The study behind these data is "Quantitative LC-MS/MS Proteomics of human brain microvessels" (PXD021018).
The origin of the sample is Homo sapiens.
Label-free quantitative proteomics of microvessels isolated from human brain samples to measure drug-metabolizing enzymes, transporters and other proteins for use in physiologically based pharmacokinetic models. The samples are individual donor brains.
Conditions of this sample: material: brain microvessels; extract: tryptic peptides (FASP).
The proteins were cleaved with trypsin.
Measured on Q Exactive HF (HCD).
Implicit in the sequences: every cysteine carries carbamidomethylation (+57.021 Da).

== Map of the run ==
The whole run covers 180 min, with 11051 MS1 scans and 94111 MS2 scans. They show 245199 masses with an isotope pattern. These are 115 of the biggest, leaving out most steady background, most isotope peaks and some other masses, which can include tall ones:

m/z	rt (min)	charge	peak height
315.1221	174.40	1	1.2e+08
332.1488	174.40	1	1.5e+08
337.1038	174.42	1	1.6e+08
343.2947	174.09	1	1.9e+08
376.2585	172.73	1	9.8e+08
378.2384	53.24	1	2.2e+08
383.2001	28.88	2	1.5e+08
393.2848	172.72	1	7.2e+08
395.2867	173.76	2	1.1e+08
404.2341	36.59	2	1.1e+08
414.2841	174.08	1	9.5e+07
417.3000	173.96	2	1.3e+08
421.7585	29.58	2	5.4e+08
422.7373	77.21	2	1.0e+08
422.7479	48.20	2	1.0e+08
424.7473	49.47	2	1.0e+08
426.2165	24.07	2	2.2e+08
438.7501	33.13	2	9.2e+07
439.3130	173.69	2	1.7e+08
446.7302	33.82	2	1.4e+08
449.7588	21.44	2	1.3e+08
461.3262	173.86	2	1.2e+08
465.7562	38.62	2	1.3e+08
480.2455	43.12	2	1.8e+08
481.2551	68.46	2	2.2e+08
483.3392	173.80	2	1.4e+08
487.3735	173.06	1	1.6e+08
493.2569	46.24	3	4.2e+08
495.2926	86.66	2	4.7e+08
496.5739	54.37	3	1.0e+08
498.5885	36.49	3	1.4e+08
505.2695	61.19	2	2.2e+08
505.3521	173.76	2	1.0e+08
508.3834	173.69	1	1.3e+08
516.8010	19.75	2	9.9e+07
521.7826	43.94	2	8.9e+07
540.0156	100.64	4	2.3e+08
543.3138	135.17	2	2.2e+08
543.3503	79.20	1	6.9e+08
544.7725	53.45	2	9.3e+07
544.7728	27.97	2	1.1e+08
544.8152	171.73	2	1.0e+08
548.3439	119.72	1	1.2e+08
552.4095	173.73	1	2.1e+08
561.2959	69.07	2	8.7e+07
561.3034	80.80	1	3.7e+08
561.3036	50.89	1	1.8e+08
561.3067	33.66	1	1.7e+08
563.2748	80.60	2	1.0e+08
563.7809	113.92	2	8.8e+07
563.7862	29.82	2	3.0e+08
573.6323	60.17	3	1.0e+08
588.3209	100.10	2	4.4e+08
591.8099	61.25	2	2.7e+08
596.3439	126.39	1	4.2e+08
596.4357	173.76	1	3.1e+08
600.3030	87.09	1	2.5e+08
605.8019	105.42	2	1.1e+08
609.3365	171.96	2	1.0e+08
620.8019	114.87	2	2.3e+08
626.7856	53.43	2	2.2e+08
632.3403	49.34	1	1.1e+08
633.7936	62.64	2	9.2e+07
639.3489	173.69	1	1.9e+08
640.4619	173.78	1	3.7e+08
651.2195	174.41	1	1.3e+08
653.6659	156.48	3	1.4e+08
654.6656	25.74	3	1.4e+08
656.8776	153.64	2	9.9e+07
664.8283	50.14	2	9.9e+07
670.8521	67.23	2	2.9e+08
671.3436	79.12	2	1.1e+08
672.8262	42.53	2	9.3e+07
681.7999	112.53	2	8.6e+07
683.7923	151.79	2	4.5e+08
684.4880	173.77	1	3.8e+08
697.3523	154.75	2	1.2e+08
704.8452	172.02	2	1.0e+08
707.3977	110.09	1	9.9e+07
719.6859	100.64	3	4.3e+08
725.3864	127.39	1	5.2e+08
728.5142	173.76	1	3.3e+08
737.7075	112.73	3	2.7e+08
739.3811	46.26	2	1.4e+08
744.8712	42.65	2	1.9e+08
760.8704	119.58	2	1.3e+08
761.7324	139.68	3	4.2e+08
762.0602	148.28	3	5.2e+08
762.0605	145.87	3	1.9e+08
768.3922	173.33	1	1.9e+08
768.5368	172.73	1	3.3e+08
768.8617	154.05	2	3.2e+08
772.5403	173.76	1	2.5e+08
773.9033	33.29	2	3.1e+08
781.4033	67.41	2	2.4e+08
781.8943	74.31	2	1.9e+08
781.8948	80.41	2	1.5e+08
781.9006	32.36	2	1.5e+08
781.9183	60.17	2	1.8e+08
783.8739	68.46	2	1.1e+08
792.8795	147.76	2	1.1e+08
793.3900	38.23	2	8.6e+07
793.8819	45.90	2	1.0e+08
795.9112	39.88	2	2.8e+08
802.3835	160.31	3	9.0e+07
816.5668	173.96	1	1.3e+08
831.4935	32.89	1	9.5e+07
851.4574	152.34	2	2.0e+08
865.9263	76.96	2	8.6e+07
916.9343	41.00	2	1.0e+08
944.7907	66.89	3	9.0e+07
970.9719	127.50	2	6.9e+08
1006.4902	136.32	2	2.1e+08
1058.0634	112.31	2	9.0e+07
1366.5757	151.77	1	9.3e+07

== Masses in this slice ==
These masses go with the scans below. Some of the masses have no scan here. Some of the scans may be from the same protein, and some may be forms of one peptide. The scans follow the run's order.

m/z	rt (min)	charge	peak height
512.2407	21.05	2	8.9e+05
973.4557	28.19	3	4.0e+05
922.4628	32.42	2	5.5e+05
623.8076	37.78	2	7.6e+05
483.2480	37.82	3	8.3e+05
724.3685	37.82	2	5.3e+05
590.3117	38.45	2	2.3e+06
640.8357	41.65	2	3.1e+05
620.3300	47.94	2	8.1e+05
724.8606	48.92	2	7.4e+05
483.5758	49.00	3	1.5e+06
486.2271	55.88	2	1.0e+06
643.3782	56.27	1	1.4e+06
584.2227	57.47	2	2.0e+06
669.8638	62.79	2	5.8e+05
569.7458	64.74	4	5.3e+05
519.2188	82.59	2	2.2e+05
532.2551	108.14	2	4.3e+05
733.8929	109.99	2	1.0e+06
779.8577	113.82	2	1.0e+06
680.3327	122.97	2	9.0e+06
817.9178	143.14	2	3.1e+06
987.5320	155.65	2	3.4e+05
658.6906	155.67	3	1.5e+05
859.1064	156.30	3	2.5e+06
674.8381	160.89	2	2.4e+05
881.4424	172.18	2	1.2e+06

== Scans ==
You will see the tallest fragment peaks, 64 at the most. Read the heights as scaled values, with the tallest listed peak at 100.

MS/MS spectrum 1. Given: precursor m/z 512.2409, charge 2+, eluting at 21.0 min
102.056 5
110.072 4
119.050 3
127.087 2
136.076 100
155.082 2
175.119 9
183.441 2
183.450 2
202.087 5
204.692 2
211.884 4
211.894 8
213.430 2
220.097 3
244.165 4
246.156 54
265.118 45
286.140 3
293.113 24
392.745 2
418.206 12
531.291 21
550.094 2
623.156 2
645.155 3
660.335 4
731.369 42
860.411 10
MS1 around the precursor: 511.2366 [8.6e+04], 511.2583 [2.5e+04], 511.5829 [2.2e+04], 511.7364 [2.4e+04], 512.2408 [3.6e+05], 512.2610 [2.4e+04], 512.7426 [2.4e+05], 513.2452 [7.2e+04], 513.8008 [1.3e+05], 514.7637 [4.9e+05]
Identified fragments:
y1 +R 175.12
y2 +A 246.16
y4 +GD 418.21
y5 +L 531.29
y6 +E 660.34
y7 +A 731.37
y8 +E 860.41
b2 +YE 293.11
a2 265.12
int LGD 286.14
immonium E 102.06
immonium Y 136.08
Best hit: YEAELGDAR, 99%

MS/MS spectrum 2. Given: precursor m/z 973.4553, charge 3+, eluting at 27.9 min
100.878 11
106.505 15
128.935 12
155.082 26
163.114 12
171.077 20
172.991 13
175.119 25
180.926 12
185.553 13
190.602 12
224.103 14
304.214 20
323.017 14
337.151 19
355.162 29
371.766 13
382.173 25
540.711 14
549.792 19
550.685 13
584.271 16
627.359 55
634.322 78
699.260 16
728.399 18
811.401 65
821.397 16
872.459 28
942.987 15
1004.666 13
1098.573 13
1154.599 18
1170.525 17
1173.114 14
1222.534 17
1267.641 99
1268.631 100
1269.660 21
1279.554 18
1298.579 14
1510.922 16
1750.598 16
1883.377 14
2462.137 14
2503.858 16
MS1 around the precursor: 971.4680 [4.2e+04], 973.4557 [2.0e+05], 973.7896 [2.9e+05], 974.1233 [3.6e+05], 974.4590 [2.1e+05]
Identified fragments:
y1 +R 175.12
y6 627.36
y7 +T 728.40
y9 +GS 872.46
y12 +GPQ 1154.60
y13 +P[+15.9949] 1267.64
y13 2+ 634.32
y17 2+ 811.40
b2 +GP 155.08
b5-H2O 382.17
b15-H2O 1222.53
b16-H2O 1279.55
int P[+15.9949]G 171.08
int SGPP[+15.9949] 355.16
Best hit: GPTGSP[+15.9949]GTSGPP[+15.9949]GSAGPP[+15.9949]GSP[+15.9949]GPQGSTGPQGIR, 30%; else another sequence or form, 70%

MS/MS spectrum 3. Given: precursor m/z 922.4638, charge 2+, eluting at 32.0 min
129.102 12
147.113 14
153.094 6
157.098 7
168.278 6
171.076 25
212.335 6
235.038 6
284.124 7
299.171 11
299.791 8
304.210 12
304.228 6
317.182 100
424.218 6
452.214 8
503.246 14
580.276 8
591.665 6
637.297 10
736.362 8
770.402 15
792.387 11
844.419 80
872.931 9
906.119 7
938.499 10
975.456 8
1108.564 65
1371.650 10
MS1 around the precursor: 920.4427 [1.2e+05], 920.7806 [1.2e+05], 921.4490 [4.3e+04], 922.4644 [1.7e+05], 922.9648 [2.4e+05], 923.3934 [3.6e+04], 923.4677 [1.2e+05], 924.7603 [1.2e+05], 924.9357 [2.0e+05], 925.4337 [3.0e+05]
Identified fragments:
y1 +K 147.11
y3 +P[+15.9949]G 317.18
y5 +GE 503.25
y8 +GPL 770.40
y10 +PA 938.50
y12 +P[+15.9949]G 1108.56
y19 2+ 844.42
y20 2+ +G 872.93
b2 +VG 157.10
b5 +PP[+15.9949]G 424.22
b9 736.36
y3-H2O 299.17
a2 129.10
int P[+15.9949]G 171.08
int P[+15.9949]GP[+15.9949] 284.12
int PP[+15.9949]GP[+15.9949]A 452.21
Best hit: VGPP[+15.9949]GP[+15.9949]AGAP[+15.9949]GPAGPLGEP[+15.9949]GK, 30%; else VGP[+15.9949]P[+15.9949]GPAGAP[+15.9949]GPAGPLGEP[+15.9949]GK, 5%; else another sequence or form, 65%

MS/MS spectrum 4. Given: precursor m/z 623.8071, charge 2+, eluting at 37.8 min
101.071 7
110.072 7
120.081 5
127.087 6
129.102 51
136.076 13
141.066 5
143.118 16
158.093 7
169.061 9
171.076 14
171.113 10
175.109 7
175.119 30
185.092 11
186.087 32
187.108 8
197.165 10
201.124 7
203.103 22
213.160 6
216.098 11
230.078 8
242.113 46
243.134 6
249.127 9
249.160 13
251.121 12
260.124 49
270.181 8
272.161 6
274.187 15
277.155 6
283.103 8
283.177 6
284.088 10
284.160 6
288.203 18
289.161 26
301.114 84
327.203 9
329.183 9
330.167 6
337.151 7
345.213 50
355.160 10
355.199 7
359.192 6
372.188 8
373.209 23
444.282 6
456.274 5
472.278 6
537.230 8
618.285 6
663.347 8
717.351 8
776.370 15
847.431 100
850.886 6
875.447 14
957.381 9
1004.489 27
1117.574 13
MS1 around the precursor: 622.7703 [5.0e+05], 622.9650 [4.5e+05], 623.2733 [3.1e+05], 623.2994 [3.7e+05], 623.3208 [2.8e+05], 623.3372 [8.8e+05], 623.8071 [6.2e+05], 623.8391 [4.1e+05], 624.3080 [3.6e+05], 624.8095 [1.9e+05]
Identified fragments:
y1 +R 175.12
y2 +V 274.19
y5 +PYE 663.35
y7 +PS 847.43
b2 +AN 186.09
b3 +D 301.11
b2-NH3 169.06
b3-H2O 283.10
b3-NH3 284.09
a2 158.09
int VPS 284.16
immonium Y 136.08
Best hit: ANDVPSPYEVR, 99%

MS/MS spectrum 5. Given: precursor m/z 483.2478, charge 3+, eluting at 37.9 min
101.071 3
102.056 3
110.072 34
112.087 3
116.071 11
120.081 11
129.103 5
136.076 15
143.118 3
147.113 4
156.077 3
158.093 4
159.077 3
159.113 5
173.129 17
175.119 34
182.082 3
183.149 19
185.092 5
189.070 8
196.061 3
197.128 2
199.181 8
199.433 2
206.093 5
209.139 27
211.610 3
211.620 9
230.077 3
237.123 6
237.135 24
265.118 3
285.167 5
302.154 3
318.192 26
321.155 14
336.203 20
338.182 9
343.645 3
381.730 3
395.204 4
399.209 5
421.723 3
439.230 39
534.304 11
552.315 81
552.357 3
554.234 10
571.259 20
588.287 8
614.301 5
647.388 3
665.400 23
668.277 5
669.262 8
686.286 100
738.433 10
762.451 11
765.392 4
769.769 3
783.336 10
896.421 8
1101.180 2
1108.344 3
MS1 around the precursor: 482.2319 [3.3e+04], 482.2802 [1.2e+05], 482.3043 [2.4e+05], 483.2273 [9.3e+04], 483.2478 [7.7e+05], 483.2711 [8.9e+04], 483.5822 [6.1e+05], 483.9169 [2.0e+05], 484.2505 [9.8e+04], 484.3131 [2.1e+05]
Identified fragments:
y1 +R 175.12
y2 +Y 338.18
y3 +T 439.23
y4 +L 552.32
y5 +L 665.40
y6 +P 762.45
y6 2+ 381.73
b2 +RQ 285.17
b3 +N 399.21
b5 +GD 571.26
b6 +D 686.29
b6 2+ 343.65
b7 +P 783.34
b8 +L 896.42
y1-NH3 158.09
y2-NH3 321.16
y4-H2O 534.30
y5-H2O 647.39
b5-NH3 554.23
b6-H2O 668.28
b6-NH3 669.26
int TY-CO 237.12
int TY 265.12
immonium Q 101.07
immonium R-NH3 112.09
immonium Y 136.08
Best hit: RQNGDDPLLTYR, 99%

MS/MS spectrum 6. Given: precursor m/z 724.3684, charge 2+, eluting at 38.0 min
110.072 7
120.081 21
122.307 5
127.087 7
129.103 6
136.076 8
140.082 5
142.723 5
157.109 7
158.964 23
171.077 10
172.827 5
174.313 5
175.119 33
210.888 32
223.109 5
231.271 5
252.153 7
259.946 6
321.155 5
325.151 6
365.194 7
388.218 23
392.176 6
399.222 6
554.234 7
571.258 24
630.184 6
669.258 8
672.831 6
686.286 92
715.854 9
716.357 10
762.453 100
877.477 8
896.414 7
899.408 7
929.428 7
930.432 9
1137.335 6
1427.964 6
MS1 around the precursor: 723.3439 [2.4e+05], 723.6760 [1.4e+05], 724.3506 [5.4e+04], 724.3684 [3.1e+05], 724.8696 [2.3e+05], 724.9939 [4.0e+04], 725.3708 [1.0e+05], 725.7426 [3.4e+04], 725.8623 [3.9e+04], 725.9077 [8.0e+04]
The same neutral mass as scan 5, in a different charge state and at about the same time. Shared peaks include that scan's b5, b6, b8, y1 and y6.
Identified fragments:
y1 +R 175.12
y6 762.45
y7 +D 877.48
b5 571.26
b6 +D 686.29
b7 2+ +P 392.18
b8 +L 896.41
y1-H2O 157.11
y2-NH3 321.16
b5-NH3 554.23
b6-NH3 669.26
precursor-NH3 2+ 715.85
immonium Y 136.08
precursor-NH3 2+ iso1 716.36
Best hit: RQNGDDPLLTYR, 90%

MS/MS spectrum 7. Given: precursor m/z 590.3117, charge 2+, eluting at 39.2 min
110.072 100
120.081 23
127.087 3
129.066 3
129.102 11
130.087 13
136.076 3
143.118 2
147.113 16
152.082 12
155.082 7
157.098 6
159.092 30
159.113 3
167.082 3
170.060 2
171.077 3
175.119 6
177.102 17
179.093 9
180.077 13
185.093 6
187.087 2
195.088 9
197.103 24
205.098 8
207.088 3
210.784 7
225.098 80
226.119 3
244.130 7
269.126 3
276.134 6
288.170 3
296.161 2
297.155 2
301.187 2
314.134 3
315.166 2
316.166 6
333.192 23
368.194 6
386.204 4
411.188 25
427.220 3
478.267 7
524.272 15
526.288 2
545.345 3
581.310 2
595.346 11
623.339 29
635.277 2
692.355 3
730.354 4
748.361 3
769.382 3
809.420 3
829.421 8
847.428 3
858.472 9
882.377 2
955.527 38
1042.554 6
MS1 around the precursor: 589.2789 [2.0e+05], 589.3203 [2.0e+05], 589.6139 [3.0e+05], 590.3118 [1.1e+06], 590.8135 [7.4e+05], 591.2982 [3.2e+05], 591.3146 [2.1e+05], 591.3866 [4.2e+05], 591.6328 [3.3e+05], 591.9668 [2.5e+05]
Identified fragments:
y1 +K 147.11
y2 +W 333.19
y4 +LV 545.35
y7 +PTD 858.47
y8 +P 955.53
y8 2+ 478.27
y9 +S 1042.55
b2 +HS 225.10
b6 635.28
b7 +L 748.36
b8 +V 847.43
y1-H2O 129.10
y1-NH3 130.09
y2-NH3 316.17
b2-H2O 207.09
b7-H2O 730.35
b8-H2O 829.42
a2 197.10
precursor-H2O 2+ 581.31
int SP-CO 157.10
int SP-H2O 167.08
int SP 185.09
int PPT 296.16
int PTD 314.13
int PPTD 411.19
int PTDL 427.22
int PPTDL 524.27
int PTDLV 526.29
int PPTDLV 623.34
immonium H 110.07
immonium W 159.09
Best hit: HSPPTDLVWK, 99%

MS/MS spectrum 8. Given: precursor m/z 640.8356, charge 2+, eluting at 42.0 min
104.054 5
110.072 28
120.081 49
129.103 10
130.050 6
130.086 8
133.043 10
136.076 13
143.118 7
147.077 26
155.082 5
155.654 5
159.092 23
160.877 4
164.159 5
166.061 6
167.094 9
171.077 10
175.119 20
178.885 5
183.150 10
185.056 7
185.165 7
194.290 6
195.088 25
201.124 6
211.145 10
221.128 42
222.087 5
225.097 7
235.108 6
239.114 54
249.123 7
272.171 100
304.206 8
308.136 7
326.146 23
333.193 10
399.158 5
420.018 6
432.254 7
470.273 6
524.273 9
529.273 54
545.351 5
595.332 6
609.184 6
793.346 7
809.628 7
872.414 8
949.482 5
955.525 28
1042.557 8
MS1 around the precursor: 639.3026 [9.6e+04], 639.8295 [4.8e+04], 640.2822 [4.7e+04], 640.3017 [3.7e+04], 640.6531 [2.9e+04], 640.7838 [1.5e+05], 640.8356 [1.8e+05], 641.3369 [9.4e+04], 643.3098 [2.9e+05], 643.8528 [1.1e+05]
Relative to scan 7, this peptide measures about 101.05 Da heavier. Recurring here: that scan's y2, y8 and y9. Moved by the same mass: that scan's b2 to 326.15 (b3 here).
Identified fragments:
y2 +WK 333.19
y8 955.53
y9 +S 1042.56
b2 +TH 239.11
b3 +S 326.15
y1-H2O 129.10
y1-NH3 130.09
b3-H2O 308.14
int PPTDL 524.27
immonium H 110.07
immonium W 159.09
Best hit: THSPPTDLVWK, 99%

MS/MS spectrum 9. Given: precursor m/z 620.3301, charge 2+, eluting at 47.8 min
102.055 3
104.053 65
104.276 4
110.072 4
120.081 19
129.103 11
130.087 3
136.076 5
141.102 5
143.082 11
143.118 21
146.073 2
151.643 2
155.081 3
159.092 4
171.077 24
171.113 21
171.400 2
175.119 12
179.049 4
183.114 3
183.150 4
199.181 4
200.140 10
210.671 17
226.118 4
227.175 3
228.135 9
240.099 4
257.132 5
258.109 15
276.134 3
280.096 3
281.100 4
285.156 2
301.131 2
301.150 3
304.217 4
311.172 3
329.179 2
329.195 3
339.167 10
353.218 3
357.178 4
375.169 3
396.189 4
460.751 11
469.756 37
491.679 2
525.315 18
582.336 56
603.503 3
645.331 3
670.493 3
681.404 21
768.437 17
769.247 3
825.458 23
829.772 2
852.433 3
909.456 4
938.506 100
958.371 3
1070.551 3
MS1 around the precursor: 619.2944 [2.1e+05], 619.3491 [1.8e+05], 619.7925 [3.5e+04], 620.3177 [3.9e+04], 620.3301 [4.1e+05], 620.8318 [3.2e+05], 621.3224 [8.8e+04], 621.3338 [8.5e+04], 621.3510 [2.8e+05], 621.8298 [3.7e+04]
Identified fragments:
y1 +R 175.12
y3 +GP 329.20
y5 +PV 525.32
y6 +G 582.34
y7 +V 681.40
y8 +S 768.44
y9 +G 825.46
y10 +P[+15.9949] 938.51
y10 2+ 469.76
b2 +GL 171.11
y10-H2O 2+ 460.75
a2 143.12
int P[+15.9949]G-CO 143.08
int GP 155.08
int P[+15.9949]G 171.08
int P[+15.9949]GS-H2O 240.10
int P[+15.9949]GS 258.11
int GSVG 301.15
int GPVG 311.17
int VGPV 353.22
int P[+15.9949]GSV 357.18
immonium M 104.05
Best hit: GLMP[+15.9949]GSVGPVGPR, 99%

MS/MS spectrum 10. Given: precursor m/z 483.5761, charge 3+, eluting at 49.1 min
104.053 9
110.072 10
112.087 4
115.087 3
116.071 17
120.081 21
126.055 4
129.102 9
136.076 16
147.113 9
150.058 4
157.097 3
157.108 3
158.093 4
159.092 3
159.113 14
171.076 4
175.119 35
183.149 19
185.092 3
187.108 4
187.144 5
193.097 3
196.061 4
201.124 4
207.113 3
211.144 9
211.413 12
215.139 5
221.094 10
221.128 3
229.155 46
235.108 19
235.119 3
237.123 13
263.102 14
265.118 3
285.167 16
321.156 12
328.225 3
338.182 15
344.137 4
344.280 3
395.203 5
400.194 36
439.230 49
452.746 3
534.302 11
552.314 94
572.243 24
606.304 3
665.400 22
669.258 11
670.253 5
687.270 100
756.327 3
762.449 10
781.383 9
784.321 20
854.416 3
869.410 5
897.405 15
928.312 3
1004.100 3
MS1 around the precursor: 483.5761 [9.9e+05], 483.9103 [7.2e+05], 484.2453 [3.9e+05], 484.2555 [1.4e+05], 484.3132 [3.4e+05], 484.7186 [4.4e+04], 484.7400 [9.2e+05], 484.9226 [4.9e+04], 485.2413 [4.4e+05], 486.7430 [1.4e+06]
Compared with scan 6, the neutral mass is about 0.98 Da heavier. The peaks in common include scan 6's y1 and y6. Moved by the same mass: scan 6's b5 to 572.24, b6 to 687.27, b8 to 897.41.
Identified fragments:
y1 +R 175.12
y2 +Y 338.18
y3 +T 439.23
y4 +L 552.31
y5 +L 665.40
y6 +P 762.45
b2 +RQ 285.17
b3 +N[+0.9840] 400.19
b5 +GD 572.24
b6 +D 687.27
b6 2+ 344.14
b7 +P 784.32
b8 +L 897.41
y1-H2O 157.11
y1-NH3 158.09
y2-NH3 321.16
y4-H2O 534.30
b6-H2O 669.26
a7 756.33
a8 869.41
int PL-CO 183.15
int LT-CO 187.14
int PL 211.14
int LT 215.14
int TY-CO 237.12
int TY 265.12
int LLT 328.23
immonium R-NH3 112.09
immonium Y 136.08
Best hit: RQN[+0.9840]GDDPLLTYR, 98%

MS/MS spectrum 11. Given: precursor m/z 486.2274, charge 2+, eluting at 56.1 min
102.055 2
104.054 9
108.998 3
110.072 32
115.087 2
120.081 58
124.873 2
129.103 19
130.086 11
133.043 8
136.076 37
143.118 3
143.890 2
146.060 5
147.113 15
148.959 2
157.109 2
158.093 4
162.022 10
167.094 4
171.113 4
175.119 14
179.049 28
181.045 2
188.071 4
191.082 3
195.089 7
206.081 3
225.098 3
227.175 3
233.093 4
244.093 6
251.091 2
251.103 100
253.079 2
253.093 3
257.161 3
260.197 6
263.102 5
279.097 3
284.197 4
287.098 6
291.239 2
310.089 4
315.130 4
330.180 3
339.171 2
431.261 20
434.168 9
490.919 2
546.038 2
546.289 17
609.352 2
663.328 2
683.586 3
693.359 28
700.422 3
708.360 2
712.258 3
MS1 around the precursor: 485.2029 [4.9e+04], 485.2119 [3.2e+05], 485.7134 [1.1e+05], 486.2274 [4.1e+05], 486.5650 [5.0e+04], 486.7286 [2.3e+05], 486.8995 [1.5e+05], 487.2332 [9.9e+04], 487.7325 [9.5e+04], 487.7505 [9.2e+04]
Identified fragments:
y1 +K 147.11
y2 +L 260.20
y4 +GN 431.26
y5 +D 546.29
y6 +F 693.36
b2 +DY 279.10
b6 712.26
y1-H2O 129.10
y1-NH3 130.09
a2 251.10
int FD 263.10
int DGN 287.10
int FDGN 434.17
immonium F 120.08
immonium Y 136.08
Best hit: DYFDGNLK, 98%

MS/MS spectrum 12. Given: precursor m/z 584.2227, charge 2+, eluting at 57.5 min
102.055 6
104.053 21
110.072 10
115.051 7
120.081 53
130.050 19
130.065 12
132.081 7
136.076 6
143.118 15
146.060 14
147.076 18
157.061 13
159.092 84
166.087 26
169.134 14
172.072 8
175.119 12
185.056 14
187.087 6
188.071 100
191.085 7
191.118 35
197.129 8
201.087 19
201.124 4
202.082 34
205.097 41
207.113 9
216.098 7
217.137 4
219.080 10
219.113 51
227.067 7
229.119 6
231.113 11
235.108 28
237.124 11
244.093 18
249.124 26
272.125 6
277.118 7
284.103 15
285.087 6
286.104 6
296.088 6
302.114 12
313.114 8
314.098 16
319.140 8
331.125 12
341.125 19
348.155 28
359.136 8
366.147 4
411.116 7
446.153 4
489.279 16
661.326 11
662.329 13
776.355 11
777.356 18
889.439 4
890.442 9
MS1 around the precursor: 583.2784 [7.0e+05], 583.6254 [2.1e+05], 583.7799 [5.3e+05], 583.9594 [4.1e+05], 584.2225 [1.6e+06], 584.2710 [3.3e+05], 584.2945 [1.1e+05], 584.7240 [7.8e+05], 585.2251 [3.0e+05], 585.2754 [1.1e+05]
Identified fragments:
y1 +W 205.10
y2 +N 319.14
b2 +SN 202.08
b3 +E 331.13
b4 +D 446.15
y1-H2O 187.09
y2-NH3 302.11
y3-NH3 359.14
b2-NH3 185.06
b3-H2O 313.11
b3-NH3 314.10
immonium E 102.06
immonium M 104.05
immonium W 159.09
Best hit: SNEDQSMGNW, 99%

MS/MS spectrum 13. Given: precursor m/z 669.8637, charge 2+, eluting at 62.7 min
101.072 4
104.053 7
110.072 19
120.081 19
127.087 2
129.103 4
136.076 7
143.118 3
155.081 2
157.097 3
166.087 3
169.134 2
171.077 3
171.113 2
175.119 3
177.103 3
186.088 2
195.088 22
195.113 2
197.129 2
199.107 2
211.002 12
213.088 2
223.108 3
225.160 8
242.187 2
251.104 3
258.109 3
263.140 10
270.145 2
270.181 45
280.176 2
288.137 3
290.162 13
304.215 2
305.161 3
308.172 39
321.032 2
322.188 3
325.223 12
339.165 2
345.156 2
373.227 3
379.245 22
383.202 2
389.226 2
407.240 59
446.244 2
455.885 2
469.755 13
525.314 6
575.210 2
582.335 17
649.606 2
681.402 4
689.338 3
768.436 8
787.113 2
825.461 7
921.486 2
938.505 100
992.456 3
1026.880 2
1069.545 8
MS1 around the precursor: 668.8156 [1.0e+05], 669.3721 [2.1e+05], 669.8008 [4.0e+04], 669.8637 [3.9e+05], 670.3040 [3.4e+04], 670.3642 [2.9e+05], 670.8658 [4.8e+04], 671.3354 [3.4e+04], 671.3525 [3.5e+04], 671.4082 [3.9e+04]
Against scan 9, the neutral mass is about 99.07 Da heavier. The peaks in common include scan 9's y1, y5, y6, y7, y8, y9, y10 and y10 2+. Shifted by that mass: that scan's b2 to 270.18 (b3 here).
Identified fragments:
y1 +R 175.12
y5 525.31
y6 +G 582.34
y7 +V 681.40
y8 +S 768.44
y9 +G 825.46
y10 +P[+15.9949] 938.51
y10 2+ 469.76
y11 +M 1069.55
b2 +VG 157.10
b3 +L 270.18
y10-NH3 921.49
a2 129.10
a3 242.19
int GP-CO 127.09
int GL-CO 143.12
int GP 155.08
int PV-CO 169.13
int P[+15.9949]G 171.08
int GL 171.11
int PV 197.13
int P[+15.9949]GS 258.11
immonium M 104.05
Best hit: VGLMP[+15.9949]GSVGPVGPR, 99%

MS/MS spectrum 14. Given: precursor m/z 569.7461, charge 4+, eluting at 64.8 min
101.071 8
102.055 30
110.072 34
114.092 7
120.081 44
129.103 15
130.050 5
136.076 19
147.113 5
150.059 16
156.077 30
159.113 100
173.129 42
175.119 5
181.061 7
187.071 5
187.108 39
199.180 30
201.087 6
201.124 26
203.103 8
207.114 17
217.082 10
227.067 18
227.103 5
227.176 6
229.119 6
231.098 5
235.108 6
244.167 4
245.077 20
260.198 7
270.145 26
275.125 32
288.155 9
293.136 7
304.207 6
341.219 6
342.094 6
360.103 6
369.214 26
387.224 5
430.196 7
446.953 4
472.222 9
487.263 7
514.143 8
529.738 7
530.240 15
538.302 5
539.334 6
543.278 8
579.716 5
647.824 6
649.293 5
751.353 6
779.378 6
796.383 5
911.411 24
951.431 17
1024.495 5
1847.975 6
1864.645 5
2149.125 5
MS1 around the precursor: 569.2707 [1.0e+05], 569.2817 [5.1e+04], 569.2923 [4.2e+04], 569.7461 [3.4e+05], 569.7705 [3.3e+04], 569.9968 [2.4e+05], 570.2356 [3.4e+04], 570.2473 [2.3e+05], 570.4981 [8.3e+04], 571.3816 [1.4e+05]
Identified fragments:
y1 +H 156.08
y2 +H 293.14
y3 +H 430.20
y4 +L 543.28
y8 2+ 472.22
y9 2+ +D 529.74
b2 +SV 187.11
b3 +T 288.16
b4 +V 387.22
y2-H2O 275.13
b3-H2O 270.15
b4-H2O 369.21
a2 159.11
int EDD-H2O 342.09
int EDD 360.10
immonium E 102.06
immonium H 110.07
Best hit: SVTVVEDDEDEDGDDLLHHH, 90%

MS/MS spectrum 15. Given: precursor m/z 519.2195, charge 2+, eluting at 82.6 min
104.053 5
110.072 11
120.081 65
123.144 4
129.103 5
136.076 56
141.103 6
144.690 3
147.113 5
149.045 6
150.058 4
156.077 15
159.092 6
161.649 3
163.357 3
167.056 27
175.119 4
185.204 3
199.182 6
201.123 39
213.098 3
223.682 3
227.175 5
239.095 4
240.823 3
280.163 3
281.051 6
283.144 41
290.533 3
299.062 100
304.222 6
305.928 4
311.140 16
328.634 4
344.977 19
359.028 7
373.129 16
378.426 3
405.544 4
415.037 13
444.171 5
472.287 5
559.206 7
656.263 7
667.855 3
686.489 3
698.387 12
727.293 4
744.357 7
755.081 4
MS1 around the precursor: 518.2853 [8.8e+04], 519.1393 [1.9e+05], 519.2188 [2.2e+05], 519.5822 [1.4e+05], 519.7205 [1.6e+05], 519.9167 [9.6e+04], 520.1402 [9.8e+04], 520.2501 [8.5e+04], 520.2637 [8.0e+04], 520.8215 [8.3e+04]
Identified fragments:
y1 +H 156.08
y2 +G 213.10
y3 +C 373.13
y4 +W 559.21
y5 +P 656.26
y5 2+ 328.63
y6 +A 727.29
b2 +FY 311.14
a2 283.14
int PWC 444.17
immonium H 110.07
immonium F 120.08
immonium Y 136.08
immonium W 159.09
Best hit: FYAPWCGH, 90%

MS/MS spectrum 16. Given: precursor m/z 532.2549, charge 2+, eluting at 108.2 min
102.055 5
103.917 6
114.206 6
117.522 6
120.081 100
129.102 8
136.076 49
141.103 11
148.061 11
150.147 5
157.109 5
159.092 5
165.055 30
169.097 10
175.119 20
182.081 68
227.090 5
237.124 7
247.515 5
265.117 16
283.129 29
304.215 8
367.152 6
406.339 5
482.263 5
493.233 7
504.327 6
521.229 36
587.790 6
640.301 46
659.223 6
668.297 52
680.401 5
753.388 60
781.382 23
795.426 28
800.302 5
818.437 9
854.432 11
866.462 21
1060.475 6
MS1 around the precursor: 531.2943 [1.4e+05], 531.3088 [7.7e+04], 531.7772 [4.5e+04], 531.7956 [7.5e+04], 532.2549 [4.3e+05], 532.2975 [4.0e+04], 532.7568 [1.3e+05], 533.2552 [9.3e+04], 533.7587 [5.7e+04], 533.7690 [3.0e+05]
Identified fragments:
y1 +Y 182.08
y2 +T 283.13
b4 521.23
b5 +F 668.30
b6 +I 781.38
y2-H2O 265.12
a4 493.23
a5 640.30
a6 753.39
immonium F 120.08
immonium Y 136.08
Best hit: RGFCFITY, 98%

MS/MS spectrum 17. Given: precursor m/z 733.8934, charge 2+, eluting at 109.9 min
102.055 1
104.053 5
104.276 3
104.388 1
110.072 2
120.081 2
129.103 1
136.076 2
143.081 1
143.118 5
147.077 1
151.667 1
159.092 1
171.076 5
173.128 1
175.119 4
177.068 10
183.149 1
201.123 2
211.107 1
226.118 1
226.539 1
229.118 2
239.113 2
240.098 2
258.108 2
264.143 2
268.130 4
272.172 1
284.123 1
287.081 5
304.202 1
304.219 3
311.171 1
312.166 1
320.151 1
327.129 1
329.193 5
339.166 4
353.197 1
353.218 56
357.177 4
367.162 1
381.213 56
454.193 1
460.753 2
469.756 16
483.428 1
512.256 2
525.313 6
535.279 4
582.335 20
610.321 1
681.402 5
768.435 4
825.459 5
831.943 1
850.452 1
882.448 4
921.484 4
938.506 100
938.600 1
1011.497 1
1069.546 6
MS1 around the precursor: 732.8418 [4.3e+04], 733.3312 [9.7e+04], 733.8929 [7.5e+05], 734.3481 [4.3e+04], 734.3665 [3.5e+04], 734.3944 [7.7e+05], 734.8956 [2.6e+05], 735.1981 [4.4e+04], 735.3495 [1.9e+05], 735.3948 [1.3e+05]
Against scan 13, this peptide measures about 128.06 Da heavier. The peaks in common include scan 13's y5, y6, y7, y8, y9, y10, y10 2+ and y11.
Identified fragments:
y1 +R 175.12
y2 +P 272.17
y3 +G 329.19
y5 +PV 525.31
y6 +G 582.34
y7 +V 681.40
y8 +S 768.44
y9 +G 825.46
y10 +P[+15.9949] 938.51
y10 2+ 469.76
y11 +M 1069.55
y11 2+ 535.28
y3-NH3 312.17
y10-NH3 921.48
y10-H2O 2+ 460.75
b2-NH3 211.11
b3-NH3 268.13
b4-NH3 381.21
b5-NH3 512.26
int P[+15.9949]G-CO 143.08
int P[+15.9949]G 171.08
int P[+15.9949]GS-H2O 240.10
int P[+15.9949]GS 258.11
int GPVG 311.17
int VGPV 353.22
int P[+15.9949]GSV 357.18
immonium M 104.05
Best hit: QVGLMP[+15.9949]GSVGPVGPR, 99%

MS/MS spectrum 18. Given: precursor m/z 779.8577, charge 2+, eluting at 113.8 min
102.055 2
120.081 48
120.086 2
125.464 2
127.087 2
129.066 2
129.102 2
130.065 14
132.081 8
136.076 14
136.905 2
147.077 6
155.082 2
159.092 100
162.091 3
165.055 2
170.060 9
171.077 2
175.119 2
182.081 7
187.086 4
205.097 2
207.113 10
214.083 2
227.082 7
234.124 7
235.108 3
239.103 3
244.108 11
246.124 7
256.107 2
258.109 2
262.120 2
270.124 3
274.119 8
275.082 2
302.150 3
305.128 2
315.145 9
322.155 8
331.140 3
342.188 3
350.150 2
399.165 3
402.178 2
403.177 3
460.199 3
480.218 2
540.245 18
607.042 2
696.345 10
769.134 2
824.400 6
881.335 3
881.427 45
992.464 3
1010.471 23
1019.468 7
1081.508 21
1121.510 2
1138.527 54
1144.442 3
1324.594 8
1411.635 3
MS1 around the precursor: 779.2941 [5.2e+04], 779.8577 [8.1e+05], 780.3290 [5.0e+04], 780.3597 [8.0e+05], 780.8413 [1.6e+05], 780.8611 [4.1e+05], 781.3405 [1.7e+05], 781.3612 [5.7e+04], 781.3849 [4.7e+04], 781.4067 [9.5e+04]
Identified fragments:
y1 +Y 182.08
y2 +G 239.10
y5 +PGF 540.25
y6 +R 696.35
y7 +Q 824.40
y8 +G 881.43
y9 +E 1010.47
y10 +A 1081.51
y11 +G 1138.53
y13 +SW 1411.64
b2 +FS 235.11
b9 1019.47
y9-H2O 992.46
y11-NH3 1121.51
b3-H2O 403.18
b4-H2O 460.20
a2 207.11
int PG-CO 127.09
int GA 129.07
int PG 155.08
int GF 205.10
int WG 244.11
int SW-CO 246.12
int SW-H2O 256.11
int GAE 258.11
int GFG 262.12
int SW 274.12
int PGF 302.15
int WGA 315.15
int SWG 331.14
int GQR 342.19
int SWGA 402.18
immonium E 102.06
immonium F 120.08
immonium Y 136.08
immonium W 159.09
Best hit: FSWGAEGQRPGFGY, 99%

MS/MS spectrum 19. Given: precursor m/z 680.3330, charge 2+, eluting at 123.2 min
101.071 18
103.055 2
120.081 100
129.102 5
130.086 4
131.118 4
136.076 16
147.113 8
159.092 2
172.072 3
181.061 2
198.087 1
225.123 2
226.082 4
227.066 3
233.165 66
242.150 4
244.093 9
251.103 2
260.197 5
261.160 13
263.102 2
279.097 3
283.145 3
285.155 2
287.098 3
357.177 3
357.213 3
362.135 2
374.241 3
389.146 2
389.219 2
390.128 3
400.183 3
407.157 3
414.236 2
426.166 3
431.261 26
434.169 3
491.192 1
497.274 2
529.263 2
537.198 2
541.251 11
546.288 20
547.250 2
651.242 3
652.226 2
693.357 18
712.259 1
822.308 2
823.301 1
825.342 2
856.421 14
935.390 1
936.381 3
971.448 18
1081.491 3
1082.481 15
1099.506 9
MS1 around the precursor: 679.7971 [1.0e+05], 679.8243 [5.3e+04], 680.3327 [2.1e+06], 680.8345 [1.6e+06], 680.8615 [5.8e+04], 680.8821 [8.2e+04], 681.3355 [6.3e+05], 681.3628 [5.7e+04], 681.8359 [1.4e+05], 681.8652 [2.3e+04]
Relative to scan 11, the neutral mass is about 388.21 Da heavier. Recurring here: that scan's y1, y2, y4, y5 and y6.
Identified fragments:
y1 +K 147.11
y2 +L 260.20
y3 +N 374.24
y4 +G 431.26
y5 +D 546.29
y6 +F 693.36
y7 +Y 856.42
y8 +D 971.45
y9 +Q 1099.51
b2 +FL 261.16
b3 +Q 389.22
y1-H2O 129.10
y1-NH3 130.09
y3-NH3 357.21
y4-NH3 414.24
y5-NH3 529.26
y9-H2O 1081.49
y9-NH3 1082.48
y9-H2O 2+ 541.25
a2 233.17
int GN 172.07
int LQ 242.15
int QD 244.09
int DY-CO 251.10
int FD 263.10
int DY 279.10
int GNL 285.16
int DGN 287.10
int LQD 357.18
int DGNL 400.18
int QDY 407.16
int DYF 426.17
int FDGN 434.17
immonium Q 101.07
immonium F 120.08
immonium Y 136.08
Best hit: FLQDYFDGNLK, 99%

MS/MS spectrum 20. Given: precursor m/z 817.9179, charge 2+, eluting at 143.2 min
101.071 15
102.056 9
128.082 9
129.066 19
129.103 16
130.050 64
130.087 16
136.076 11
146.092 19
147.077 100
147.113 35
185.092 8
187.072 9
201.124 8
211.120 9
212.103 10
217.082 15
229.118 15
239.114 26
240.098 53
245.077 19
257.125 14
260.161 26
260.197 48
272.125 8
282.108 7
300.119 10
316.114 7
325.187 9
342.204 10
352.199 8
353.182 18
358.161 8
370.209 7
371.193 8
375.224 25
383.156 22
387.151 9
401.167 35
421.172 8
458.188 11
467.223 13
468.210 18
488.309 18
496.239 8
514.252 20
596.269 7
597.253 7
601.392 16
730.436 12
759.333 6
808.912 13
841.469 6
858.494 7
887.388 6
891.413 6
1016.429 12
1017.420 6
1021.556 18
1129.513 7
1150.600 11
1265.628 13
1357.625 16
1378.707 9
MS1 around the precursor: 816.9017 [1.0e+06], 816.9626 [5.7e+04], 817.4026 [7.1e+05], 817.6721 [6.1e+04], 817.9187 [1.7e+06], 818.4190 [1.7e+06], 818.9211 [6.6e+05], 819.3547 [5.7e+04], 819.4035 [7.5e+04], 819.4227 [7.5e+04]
Identified fragments:
y1 +K 147.11
y2 +I 260.20
y3 +D 375.22
y4 +L 488.31
y5 +L 601.39
y6 +E 730.44
y7 +Q 858.49
y8 +Y 1021.56
y9 +E 1150.60
y10 +D 1265.63
y11 +L 1378.71
b2 +QQ 257.13
b3 +L 370.21
y1-H2O 129.10
y1-NH3 130.09
y7-NH3 841.47
b2-H2O 239.11
b2-NH3 240.10
b3-H2O 352.20
b3-NH3 353.18
b4-H2O 467.22
b4-NH3 468.21
b5-H2O 596.27
b5-NH3 597.25
b6-H2O 759.33
b7-H2O 887.39
b8-H2O 1016.43
b8-NH3 1017.42
b9-H2O 1129.51
b11-H2O 1357.63
a1 101.07
precursor-H2O 2+ 808.91
int LD-CO 201.12
int DE-CO 217.08
int LD 229.12
int DE 245.08
int LLD 342.20
int LDE 358.16
int QEL 371.19
int EYQ 421.17
immonium E 102.06
immonium Y 136.08
Best hit: QQLDEYQELLDIK, 99%

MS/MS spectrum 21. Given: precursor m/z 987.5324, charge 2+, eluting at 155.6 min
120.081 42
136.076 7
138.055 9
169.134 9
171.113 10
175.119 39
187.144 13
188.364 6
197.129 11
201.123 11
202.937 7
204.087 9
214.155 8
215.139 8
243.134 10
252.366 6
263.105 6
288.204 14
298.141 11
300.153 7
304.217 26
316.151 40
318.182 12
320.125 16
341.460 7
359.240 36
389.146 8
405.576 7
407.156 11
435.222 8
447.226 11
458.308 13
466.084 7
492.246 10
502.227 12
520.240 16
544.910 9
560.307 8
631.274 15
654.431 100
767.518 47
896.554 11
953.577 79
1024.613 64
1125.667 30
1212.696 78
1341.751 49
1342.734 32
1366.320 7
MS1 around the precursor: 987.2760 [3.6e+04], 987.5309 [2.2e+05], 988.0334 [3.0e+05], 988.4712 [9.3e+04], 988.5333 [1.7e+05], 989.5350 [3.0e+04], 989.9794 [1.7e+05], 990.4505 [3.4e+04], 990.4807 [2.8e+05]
Identified fragments:
y1 +R 175.12
y2 +I 288.20
y3 +A 359.24
y4 +V 458.31
y6 +PV 654.43
y7 +I 767.52
y8 +E 896.55
y9 +G 953.58
y10 +A 1024.61
y11 +T 1125.67
y12 +S 1212.70
y13 +E 1341.75
b2 +LS 201.12
b3 +D 316.15
b5 +FG 520.24
b3-H2O 298.14
b5-H2O 502.23
a5 492.25
int PV-CO 169.13
int GL 171.11
int PV 197.13
int LE-CO 215.14
int LE 243.13
int DF 263.11
int GLE 300.15
int FGL 318.18
int DFG 320.13
int SDFG 407.16
int FGLE 447.23
immonium F 120.08
Best hit: LSDFGLESTAGEIPVVAIR, 99%

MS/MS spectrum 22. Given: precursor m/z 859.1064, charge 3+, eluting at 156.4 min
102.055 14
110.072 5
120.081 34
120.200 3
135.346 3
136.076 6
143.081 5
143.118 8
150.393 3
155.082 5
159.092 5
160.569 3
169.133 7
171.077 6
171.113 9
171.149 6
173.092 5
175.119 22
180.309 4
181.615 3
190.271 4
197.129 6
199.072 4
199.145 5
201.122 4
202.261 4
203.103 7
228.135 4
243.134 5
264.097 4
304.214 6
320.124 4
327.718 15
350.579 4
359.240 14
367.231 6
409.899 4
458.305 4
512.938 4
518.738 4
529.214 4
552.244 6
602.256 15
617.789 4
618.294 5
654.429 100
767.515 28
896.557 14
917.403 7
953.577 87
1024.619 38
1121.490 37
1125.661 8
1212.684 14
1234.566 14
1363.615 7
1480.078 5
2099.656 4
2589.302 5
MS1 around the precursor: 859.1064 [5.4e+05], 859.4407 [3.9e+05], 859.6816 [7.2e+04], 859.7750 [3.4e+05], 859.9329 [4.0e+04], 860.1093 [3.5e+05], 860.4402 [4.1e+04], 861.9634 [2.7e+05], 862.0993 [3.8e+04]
Against scan 21, the neutral mass is about 601.25 Da heavier. Recurring here: scan 21's y4, y6, y7, y8, y9, y10, y11 and y12. Shifted by that mass: scan 21's b3 to 917.40 (b8 here), b5 to 1121.49 (b10 here).
Identified fragments:
y1 +R 175.12
y3 +AI 359.24
y4 +V 458.31
y6 +PV 654.43
y6 2+ 327.72
y7 +I 767.52
y8 +E 896.56
y9 +G 953.58
y10 +A 1024.62
y11 +T 1125.66
y12 +S 1212.68
b5 602.26
b8 +LSD 917.40
b10 +FG 1121.49
b11 +L 1234.57
b11 2+ 617.79
b12 +E 1363.62
b10-H2O 2+ 552.24
int GL-CO 143.12
int TA-H2O 155.08
int PV-CO 169.13
int GL 171.11
int VV-CO 171.15
int TA 173.09
int PV 197.13
int VV 199.15
int LS 201.12
int EL 243.13
int DFG 320.12
int PVVA 367.23
immonium E 102.06
immonium H 110.07
immonium F 120.08
b11 2+ iso1 618.29
Best hit: TFSHELSDFGLESTAGEIPVVAIR, 99%

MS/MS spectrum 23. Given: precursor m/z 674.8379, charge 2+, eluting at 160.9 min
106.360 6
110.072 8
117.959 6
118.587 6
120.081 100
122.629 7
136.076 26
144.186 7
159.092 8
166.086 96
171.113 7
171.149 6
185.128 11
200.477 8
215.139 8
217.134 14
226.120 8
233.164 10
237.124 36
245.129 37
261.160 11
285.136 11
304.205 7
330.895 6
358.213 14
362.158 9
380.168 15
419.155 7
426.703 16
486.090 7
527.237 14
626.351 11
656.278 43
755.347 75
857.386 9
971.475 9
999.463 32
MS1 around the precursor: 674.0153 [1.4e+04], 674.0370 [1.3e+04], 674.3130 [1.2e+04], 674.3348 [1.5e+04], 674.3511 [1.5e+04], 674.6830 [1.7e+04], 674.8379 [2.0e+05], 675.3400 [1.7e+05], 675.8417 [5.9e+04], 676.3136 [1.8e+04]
Identified fragments:
y1 +F 166.09
y2 +A 237.12
b3 +NQH 380.17
b4 +F 527.24
b5 +E 656.28
b6 +V 755.35
b7 2+ +P 426.70
b8 +F 999.46
b3-H2O 362.16
a8 971.48
int IA 185.13
int PF-CO 217.13
int FI-CO 233.16
int PF 245.13
int FI 261.16
int HF 285.14
int PFI 358.21
immonium H 110.07
immonium F 120.08
Best hit: NQHFEVPFIAF, 99%

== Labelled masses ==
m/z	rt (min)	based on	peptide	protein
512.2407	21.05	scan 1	YEAELGDAR	LMNA
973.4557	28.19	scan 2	GPTGSP[+15.9949]GTSGPP[+15.9949]GSAGPP[+15.9949]GSP[+15.9949]GPQGSTGPQGIR (only a guess)	COL5A2, if the peptide is right
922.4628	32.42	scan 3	VGPP[+15.9949]GP[+15.9949]AGAP[+15.9949]GPAGPLGEP[+15.9949]GK (only a guess)	COL5A2, if the peptide is right
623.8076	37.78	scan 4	ANDVPSPYEVR	PDIA3
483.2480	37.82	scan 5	RQNGDDPLLTYR	LMNA
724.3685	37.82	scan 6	RQNGDDPLLTYR	LMNA
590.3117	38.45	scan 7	HSPPTDLVWK	LMNA
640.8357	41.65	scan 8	THSPPTDLVWK	LMNA
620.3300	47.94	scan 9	GLMP[+15.9949]GSVGPVGPR	COL5A2
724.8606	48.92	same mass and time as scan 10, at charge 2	RQN[+0.9840]GDDPLLTYR	LMNA
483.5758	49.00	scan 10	RQN[+0.9840]GDDPLLTYR	LMNA
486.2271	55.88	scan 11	DYFDGNLK	PDIA3
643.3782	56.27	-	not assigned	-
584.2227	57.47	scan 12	SNEDQSMGNW	LMNA
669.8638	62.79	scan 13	VGLMP[+15.9949]GSVGPVGPR	COL5A2
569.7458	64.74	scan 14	SVTVVEDDEDEDGDDLLHHH	LMNA
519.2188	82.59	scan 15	FYAPWCGH	PDIA3 (or a close relative)
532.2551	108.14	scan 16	RGFCFITY	HNRNPDL
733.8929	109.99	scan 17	QVGLMP[+15.9949]GSVGPVGPR	COL5A2
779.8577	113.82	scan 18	FSWGAEGQRPGFGY	MBP
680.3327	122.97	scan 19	FLQDYFDGNLK	PDIA3
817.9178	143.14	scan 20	QQLDEYQELLDIK	LMNA
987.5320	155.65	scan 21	LSDFGLESTAGEIPVVAIR	PDIA3
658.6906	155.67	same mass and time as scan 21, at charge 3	LSDFGLESTAGEIPVVAIR	PDIA3
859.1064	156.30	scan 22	TFSHELSDFGLESTAGEIPVVAIR	PDIA3
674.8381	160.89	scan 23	NQHFEVPFIAF	SUPT6H
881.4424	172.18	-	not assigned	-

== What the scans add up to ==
- Scans 1, 5, 6, 7, 8, 10, 12, 14 and 20: 7 peptides of Prelamin-A/C (LMNA, P02545). These scans cover residues 81-89, 354-366, 458-467, 471-482, 505-515 and 546-565 of its 664 residues.
- Scans 4, 11, 15, 19, 21 and 22: 6 peptides of Protein disulfide-isomerase A3 (PDIA3, P30101). These scans cover residues 306-329, 352-362, 401-408 and 438-448 of its 505 residues. 1 of the peptides could also come from a close relative.
- Scans 9, 13 and 17: 3 peptides of Collagen alpha-2(V) chain (COL5A2, P05997). These scans cover residues 207-221 of its 1499 residues. Scans 2 and 3 may belong here too.